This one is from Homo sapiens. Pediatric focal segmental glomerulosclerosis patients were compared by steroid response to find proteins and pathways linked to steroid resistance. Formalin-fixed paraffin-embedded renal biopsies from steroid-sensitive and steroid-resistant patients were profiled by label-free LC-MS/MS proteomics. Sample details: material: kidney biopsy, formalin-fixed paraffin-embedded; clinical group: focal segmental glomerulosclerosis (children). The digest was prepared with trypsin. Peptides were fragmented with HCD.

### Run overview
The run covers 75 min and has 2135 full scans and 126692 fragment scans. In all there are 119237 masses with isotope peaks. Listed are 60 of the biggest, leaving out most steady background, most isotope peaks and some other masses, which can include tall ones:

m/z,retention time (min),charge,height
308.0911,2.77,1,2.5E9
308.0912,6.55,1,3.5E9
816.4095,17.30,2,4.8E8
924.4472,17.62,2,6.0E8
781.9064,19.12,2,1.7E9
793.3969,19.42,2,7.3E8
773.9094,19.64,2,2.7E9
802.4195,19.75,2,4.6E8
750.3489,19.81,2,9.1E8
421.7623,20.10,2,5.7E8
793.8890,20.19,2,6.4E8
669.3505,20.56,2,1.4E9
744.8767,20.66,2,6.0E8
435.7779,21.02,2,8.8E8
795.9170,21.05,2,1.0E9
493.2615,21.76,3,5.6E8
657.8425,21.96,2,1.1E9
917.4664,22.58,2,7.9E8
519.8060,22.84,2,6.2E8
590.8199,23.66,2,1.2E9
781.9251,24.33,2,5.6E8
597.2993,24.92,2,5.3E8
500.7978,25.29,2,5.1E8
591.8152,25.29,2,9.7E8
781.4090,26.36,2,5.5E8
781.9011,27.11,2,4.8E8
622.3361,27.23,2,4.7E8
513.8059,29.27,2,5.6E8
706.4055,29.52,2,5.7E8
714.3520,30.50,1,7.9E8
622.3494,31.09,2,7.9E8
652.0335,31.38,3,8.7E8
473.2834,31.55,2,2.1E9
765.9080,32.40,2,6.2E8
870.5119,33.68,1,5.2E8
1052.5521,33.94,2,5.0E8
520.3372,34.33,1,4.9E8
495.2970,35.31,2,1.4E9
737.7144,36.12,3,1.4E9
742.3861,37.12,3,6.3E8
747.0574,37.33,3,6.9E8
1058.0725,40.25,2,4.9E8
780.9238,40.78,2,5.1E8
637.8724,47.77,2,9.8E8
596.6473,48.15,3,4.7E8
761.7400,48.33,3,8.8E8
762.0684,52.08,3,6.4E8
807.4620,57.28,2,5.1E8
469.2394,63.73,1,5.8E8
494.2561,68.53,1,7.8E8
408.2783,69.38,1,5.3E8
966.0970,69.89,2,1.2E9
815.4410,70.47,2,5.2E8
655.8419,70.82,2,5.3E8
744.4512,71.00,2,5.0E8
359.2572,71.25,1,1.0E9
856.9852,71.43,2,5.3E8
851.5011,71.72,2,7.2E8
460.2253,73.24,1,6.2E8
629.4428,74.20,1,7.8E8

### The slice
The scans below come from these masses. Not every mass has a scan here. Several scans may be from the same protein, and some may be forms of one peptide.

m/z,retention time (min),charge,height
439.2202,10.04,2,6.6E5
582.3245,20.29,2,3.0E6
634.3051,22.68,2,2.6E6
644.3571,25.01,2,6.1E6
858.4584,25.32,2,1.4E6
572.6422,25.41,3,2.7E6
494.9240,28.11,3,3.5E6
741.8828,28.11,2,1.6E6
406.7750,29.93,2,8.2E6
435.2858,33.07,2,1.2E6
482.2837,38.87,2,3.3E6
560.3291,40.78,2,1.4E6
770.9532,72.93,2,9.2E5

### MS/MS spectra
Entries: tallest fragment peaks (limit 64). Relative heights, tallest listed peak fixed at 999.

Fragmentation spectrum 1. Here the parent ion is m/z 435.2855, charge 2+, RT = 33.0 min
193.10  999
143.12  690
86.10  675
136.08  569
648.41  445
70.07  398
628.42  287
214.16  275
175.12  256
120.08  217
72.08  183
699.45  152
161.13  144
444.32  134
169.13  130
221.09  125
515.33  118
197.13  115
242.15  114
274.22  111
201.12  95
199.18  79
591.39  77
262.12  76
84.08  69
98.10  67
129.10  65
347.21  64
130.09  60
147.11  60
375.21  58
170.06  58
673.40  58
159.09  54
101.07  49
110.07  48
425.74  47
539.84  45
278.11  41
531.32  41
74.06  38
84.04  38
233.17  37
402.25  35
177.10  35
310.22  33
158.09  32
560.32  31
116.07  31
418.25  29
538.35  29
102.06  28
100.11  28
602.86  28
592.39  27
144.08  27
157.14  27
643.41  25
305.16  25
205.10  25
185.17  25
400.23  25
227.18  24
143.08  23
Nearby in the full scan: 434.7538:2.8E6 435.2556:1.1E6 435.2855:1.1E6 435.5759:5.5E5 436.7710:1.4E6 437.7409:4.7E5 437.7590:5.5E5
Proposed peptides: {"(cam)-LALLQVR": 0.90}
Labelled peaks: 175.12 -> y1+, 402.25 -> y3+, 515.33 -> y4+, 628.42 -> y5+, 699.45 -> y6+, 242.15 -> b2+, 158.09 -> y1-NH3+, 143.12 -> a1+, 214.16 -> a2+, 72.08 -> immonium V, 84.04 -> immonium Q-NH3, 86.10 -> immonium L/I, 101.07 -> immonium Q

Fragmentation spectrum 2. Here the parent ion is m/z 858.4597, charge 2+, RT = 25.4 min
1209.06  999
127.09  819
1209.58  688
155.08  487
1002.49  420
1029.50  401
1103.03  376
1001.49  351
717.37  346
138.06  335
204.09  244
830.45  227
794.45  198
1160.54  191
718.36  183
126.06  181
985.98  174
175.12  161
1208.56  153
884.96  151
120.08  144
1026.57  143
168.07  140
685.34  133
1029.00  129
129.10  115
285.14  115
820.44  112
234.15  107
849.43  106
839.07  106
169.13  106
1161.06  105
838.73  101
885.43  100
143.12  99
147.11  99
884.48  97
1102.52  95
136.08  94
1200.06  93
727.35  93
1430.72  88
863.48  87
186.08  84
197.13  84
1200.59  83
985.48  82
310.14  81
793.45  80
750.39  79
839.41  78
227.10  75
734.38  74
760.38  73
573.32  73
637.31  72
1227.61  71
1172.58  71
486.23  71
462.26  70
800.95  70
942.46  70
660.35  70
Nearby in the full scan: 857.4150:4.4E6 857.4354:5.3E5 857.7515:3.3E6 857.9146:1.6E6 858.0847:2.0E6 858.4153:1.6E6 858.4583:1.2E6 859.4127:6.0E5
Proposed peptides: no confident match

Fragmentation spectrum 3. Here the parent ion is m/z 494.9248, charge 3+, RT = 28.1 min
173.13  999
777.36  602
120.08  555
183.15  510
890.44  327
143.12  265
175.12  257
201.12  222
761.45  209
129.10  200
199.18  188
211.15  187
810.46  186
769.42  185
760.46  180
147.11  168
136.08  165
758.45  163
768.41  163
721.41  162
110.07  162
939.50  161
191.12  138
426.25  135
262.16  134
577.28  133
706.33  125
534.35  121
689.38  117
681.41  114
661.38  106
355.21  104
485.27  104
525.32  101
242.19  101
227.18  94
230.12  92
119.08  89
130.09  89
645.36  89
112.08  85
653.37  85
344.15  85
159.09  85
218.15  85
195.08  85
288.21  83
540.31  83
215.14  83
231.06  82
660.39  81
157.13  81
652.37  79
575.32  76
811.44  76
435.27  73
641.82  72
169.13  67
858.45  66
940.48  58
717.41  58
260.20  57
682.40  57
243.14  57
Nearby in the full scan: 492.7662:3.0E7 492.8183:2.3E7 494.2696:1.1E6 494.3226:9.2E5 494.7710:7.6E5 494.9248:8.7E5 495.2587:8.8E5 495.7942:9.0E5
Proposed peptides: {"SIDDLEEK(fo)VAHAK": 0.90}
Labelled peaks: 147.11 -> y1+, 218.15 -> y2+, 355.21 -> y3+, 426.25 -> y4+, 525.32 -> y5+, 681.41 -> y6+, 810.46 -> y7+, 939.50 -> y8+, 641.82 -> y11++, 201.12 -> b2+, 129.10 -> y1-H2O+, 130.09 -> y1-NH3+, 173.13 -> a2+, 110.07 -> immonium H

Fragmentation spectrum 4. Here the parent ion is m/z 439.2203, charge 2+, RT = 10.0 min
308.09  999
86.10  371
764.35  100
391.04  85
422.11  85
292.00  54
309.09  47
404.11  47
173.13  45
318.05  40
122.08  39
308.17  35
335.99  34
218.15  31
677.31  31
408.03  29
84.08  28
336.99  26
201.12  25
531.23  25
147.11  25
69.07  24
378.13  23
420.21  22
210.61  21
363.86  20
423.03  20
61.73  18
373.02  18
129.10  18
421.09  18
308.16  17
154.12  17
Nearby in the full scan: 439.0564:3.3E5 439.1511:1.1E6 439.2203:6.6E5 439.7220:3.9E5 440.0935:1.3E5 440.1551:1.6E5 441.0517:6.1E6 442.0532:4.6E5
Proposed peptides: {"ISEQSDAK": 0.80}
Labelled peaks: 147.11 -> y1+, 218.15 -> y2+, 420.21 -> y4+, 677.31 -> y6+, 764.35 -> y7+, 201.12 -> b2+, 129.10 -> y1-H2O+, 531.23 -> y5-NH3+, 173.13 -> a2+, 84.08 -> immonium K-NH3, 86.10 -> immonium L/I

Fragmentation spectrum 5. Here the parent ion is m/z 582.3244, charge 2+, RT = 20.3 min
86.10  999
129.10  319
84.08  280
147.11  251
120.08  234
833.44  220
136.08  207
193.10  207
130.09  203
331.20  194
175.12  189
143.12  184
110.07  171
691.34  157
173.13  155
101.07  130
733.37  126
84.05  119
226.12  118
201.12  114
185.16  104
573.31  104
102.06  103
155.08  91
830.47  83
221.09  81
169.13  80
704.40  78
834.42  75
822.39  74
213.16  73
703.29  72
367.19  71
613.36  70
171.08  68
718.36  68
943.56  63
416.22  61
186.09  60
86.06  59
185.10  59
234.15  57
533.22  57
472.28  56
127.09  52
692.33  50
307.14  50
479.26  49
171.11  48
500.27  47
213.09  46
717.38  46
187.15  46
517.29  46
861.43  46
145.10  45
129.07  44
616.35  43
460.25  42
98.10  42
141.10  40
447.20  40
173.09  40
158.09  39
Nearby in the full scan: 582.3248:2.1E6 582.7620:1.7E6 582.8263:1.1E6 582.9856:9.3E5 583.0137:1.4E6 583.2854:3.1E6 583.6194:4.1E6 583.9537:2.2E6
Proposed peptides: {"GYLDK(me)LEPSK": 0.70, "GYLD(me)KLEPSK": 0.20}
The peaks do not settle the modification site.
Labelled peaks under the best match: 147.11 -> y1+, 234.15 -> y2+, 331.20 -> y3+, 460.25 -> y4+, 830.47 -> y7+, 943.56 -> y8+, 472.28 -> y8++, 221.09 -> b2+, 704.40 -> b6+, 833.44 -> b7+, 129.10 -> y1-H2O+, 130.09 -> y1-NH3+, 500.27 -> b9-H2O++, 193.10 -> a2+, 573.31 -> precursor-H2O++, 84.05 -> immonium E-H2O, 84.08 -> immonium K-NH3, 86.10 -> immonium L/I, 102.06 -> immonium E, 136.08 -> immonium Y

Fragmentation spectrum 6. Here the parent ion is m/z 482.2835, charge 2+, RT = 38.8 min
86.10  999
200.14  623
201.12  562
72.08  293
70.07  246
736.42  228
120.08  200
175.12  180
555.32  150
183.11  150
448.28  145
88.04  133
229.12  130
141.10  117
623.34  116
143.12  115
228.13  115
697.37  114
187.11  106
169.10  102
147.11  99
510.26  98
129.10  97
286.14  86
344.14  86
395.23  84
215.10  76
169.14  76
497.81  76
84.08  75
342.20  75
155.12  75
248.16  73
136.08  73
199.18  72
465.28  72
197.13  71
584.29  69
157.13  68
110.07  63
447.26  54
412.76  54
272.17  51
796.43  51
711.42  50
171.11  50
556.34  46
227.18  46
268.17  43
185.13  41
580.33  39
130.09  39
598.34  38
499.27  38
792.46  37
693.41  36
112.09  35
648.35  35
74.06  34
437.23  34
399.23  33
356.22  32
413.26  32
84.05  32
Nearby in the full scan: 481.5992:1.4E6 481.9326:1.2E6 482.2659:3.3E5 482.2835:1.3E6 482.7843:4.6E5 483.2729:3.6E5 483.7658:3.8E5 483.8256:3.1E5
Proposed peptides: {"NILIDFTK": 0.99}
Labelled peaks: 147.11 -> y1+, 248.16 -> y2+, 395.23 -> y3+, 510.26 -> y4+, 623.34 -> y5+, 736.42 -> y6+, 228.13 -> b2+, 129.10 -> y1-H2O+, 130.09 -> y1-NH3+, 200.14 -> a2+, 342.20 -> internal LID, 74.06 -> immonium T, 84.08 -> immonium K-NH3, 86.10 -> immonium L/I, 88.04 -> immonium D, 120.08 -> immonium F

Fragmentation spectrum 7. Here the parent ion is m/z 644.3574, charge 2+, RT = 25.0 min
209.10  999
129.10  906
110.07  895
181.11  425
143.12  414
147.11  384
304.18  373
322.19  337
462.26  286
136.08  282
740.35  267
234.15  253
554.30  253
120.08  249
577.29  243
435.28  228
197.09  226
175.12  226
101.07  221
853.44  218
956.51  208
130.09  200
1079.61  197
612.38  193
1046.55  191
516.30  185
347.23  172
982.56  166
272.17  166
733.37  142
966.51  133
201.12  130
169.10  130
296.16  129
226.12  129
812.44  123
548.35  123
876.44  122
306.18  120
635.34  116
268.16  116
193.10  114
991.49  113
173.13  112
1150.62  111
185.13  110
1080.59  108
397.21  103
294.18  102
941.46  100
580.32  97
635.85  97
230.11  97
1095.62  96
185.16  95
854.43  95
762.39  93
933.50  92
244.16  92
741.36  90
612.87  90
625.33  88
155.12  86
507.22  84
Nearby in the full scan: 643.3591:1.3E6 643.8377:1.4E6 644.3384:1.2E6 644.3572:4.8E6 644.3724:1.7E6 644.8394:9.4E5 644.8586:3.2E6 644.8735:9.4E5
Proposed peptides: {"HALIIYDDLSK": 0.99}
Labelled peaks: 147.11 -> y1+, 234.15 -> y2+, 347.23 -> y3+, 462.26 -> y4+, 577.29 -> y5+, 740.35 -> y6+, 853.44 -> y7+, 966.51 -> y8+, 1079.61 -> y9+, 1150.62 -> y10+, 209.10 -> b2+, 322.19 -> b3+, 435.28 -> b4+, 548.35 -> b5+, 941.46 -> b8+, 129.10 -> y1-H2O+, 130.09 -> y1-NH3+, 304.18 -> b3-H2O+, 181.11 -> a2+, 635.34 -> precursor-H2O++, 635.85 -> precursor-NH3++, 173.13 -> internal LS-CO, 185.13 -> internal AL, 201.12 -> internal LS, 110.07 -> immonium H, 136.08 -> immonium Y

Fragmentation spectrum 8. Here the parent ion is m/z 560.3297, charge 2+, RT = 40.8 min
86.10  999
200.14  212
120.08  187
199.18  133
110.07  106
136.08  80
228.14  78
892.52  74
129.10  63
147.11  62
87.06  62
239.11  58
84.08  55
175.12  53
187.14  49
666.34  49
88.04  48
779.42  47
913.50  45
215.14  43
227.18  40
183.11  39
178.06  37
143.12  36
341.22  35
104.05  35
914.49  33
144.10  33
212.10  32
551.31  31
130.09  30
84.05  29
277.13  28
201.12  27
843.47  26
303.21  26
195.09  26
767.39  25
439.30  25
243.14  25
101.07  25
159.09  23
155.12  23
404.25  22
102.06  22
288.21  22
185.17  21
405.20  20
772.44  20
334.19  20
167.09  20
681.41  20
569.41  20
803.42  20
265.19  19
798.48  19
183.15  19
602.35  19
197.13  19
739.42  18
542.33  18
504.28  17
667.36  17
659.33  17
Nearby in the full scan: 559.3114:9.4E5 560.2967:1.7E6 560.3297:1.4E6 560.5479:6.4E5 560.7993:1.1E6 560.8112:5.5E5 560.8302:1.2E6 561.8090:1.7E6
Relative to scan 6, the neutral mass is about 156.09 Da heavier. The peaks in common include scan 6's b2+ and y1+. Moved by the same mass: that scan's y2+ to 404.25 (y3+ here), y3+ to 551.31 (y4+ here), y4+ to 666.34 (y5+ here), y5+ to 779.42 (y6+ here), y6+ to 892.52 (y7+ here).
Proposed peptides: {"NILIDFTK(fo)K": 0.90}
Labelled peaks: 147.11 -> y1+, 303.21 -> y2+, 404.25 -> y3+, 551.31 -> y4+, 666.34 -> y5+, 779.42 -> y6+, 892.52 -> y7+, 228.14 -> b2+, 341.22 -> b3+, 129.10 -> y1-H2O+, 130.09 -> y1-NH3+, 87.06 -> a1+, 200.14 -> a2+, 199.18 -> internal IL-CO, 227.18 -> internal IL, 84.08 -> immonium K-NH3, 86.10 -> immonium L/I, 88.04 -> immonium D, 120.08 -> immonium F

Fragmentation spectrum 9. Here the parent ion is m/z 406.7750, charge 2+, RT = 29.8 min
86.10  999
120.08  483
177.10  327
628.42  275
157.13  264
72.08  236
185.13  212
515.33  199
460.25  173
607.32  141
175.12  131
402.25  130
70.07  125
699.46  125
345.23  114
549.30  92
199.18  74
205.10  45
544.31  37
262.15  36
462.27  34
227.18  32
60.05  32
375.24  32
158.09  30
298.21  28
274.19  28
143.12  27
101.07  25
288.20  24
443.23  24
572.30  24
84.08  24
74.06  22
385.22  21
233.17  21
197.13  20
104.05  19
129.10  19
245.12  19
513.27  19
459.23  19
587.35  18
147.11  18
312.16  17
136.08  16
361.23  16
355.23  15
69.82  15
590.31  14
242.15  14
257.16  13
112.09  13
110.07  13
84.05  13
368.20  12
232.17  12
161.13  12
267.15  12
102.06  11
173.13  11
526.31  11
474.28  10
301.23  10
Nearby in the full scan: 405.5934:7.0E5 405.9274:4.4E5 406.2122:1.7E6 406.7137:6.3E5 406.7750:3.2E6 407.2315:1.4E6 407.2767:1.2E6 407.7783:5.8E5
Against scan 1, the neutral mass is about 57.02 Da lighter. Recurring here: that scan's y1+, y3+, y4+, y5+ and y6+. Moved by the same mass: that scan's b2+ to 185.13.
Proposed peptides: {"LALLQVR": 0.99}
Labelled peaks: 175.12 -> y1+, 274.19 -> y2+, 402.25 -> y3+, 515.33 -> y4+, 628.42 -> y5+, 699.46 -> y6+, 185.13 -> b2+, 298.21 -> b3+, 158.09 -> y1-NH3+, 257.16 -> y2-NH3+, 385.22 -> y3-NH3+, 157.13 -> a2+, 199.18 -> internal LL-CO, 227.18 -> internal LL, 242.15 -> internal LQ, 355.23 -> internal LLQ, 72.08 -> immonium V, 84.05 -> immonium Q-NH3, 86.10 -> immonium L/I, 101.07 -> immonium Q, 112.09 -> immonium R-NH3

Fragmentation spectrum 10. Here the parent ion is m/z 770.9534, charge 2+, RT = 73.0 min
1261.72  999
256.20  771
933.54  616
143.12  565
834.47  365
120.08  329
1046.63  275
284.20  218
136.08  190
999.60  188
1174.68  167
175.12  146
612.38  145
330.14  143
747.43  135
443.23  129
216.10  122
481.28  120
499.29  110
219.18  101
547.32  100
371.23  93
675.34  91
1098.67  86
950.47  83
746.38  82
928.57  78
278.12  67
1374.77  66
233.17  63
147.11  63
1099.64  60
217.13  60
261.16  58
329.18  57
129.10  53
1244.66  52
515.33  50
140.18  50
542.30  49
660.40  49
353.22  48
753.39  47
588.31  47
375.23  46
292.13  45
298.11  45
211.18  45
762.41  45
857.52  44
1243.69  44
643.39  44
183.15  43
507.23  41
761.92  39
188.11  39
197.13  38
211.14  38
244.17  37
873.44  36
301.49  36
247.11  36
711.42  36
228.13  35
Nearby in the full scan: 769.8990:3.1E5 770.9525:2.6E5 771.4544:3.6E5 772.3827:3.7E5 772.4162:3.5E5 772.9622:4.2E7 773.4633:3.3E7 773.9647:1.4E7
Proposed peptides: {"(cam)-SANLVAATLGAILNR": 0.35}
Labelled peaks: 175.12 -> y1+, 515.33 -> y4+, 643.39 -> y6+, 857.52 -> y8+, 928.57 -> y9+, 999.60 -> y10+, 1098.67 -> y11+, 216.10 -> b2+, 330.14 -> b3+, 443.23 -> b4+, 542.30 -> b5+, 188.11 -> a2+

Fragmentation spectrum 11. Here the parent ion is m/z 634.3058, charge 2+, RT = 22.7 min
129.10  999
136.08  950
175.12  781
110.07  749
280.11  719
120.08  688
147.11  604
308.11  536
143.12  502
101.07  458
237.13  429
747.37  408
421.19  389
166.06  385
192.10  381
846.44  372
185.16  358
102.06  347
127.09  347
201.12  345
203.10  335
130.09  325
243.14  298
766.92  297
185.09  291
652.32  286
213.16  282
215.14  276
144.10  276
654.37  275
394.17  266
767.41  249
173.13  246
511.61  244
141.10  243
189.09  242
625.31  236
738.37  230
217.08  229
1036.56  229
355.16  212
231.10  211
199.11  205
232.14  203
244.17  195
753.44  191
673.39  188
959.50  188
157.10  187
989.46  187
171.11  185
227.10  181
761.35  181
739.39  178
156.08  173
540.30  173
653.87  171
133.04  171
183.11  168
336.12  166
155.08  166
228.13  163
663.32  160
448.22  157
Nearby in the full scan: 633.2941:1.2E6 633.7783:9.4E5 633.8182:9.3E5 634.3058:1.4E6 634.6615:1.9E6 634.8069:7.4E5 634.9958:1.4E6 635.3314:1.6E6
Proposed peptides: {"(fo)-HIDLVEGDEGR": 0.35}
Labelled peaks: 175.12 -> y1+, 232.14 -> y2+, 761.35 -> y7+, 989.46 -> y9+, 166.06 -> b1+, 394.17 -> b3+, 625.31 -> precursor-H2O++, 102.06 -> immonium E, 110.07 -> immonium H

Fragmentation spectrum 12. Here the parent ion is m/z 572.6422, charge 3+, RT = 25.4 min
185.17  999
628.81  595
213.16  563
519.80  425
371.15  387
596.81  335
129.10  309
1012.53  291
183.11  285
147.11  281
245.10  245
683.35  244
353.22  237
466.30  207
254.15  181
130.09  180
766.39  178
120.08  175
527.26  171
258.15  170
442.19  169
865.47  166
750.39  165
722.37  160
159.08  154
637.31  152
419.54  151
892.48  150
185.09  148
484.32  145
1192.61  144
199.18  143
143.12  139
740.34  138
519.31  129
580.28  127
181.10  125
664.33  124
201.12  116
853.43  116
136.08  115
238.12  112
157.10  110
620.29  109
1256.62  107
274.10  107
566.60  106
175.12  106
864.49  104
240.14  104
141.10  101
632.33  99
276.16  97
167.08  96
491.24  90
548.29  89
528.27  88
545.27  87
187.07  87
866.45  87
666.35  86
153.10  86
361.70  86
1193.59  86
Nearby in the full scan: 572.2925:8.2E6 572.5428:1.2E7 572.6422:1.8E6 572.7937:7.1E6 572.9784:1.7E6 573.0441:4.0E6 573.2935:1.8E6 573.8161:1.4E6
Proposed peptides: no reliable match

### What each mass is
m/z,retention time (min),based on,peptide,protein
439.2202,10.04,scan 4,ISEQSDAK (uncertain),"ATP5F1A, if the peptide is right"
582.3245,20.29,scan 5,GYLDK(me)LEPSK (site uncertain),ATP5F1A
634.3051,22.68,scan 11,(fo)-HIDLVEGDEGR (only a guess),"HK1, if the peptide is right"
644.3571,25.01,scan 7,HALIIYDDLSK,ATP5F1A
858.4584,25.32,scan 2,unknown,-
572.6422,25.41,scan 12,unknown,-
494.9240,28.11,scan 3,SIDDLEEK(fo)VAHAK,TPM1 (or a close relative)
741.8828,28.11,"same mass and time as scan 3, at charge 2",SIDDLEEK(fo)VAHAK,TPM1 (or a close relative)
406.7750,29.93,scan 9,LALLQVR,HK1 (or a close relative)
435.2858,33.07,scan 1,(cam)-LALLQVR,HK1 (or a close relative)
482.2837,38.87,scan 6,NILIDFTK,HK1 (or a close relative)
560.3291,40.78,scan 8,NILIDFTK(fo)K,HK1
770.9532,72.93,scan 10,(cam)-SANLVAATLGAILNR (only a guess),"HK1, if the peptide is right"

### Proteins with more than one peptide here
- Scans 1, 6, 8 and 9: 3 peptides of Hexokinase-1 (HK1, P19367). These scans cover residues 756-764 and 795-801 of its 917 residues. 2 of the peptides could also come from a close relative. Scans 10 and 11 may belong here too.
- Scans 5 and 7: 2 peptides of ATP synthase F(1) complex subunit alpha, mitochondrial (ATP5F1A, P25705). These scans cover residues 306-316 and 494-503 of its 553 residues. Scan 4 may belong here too.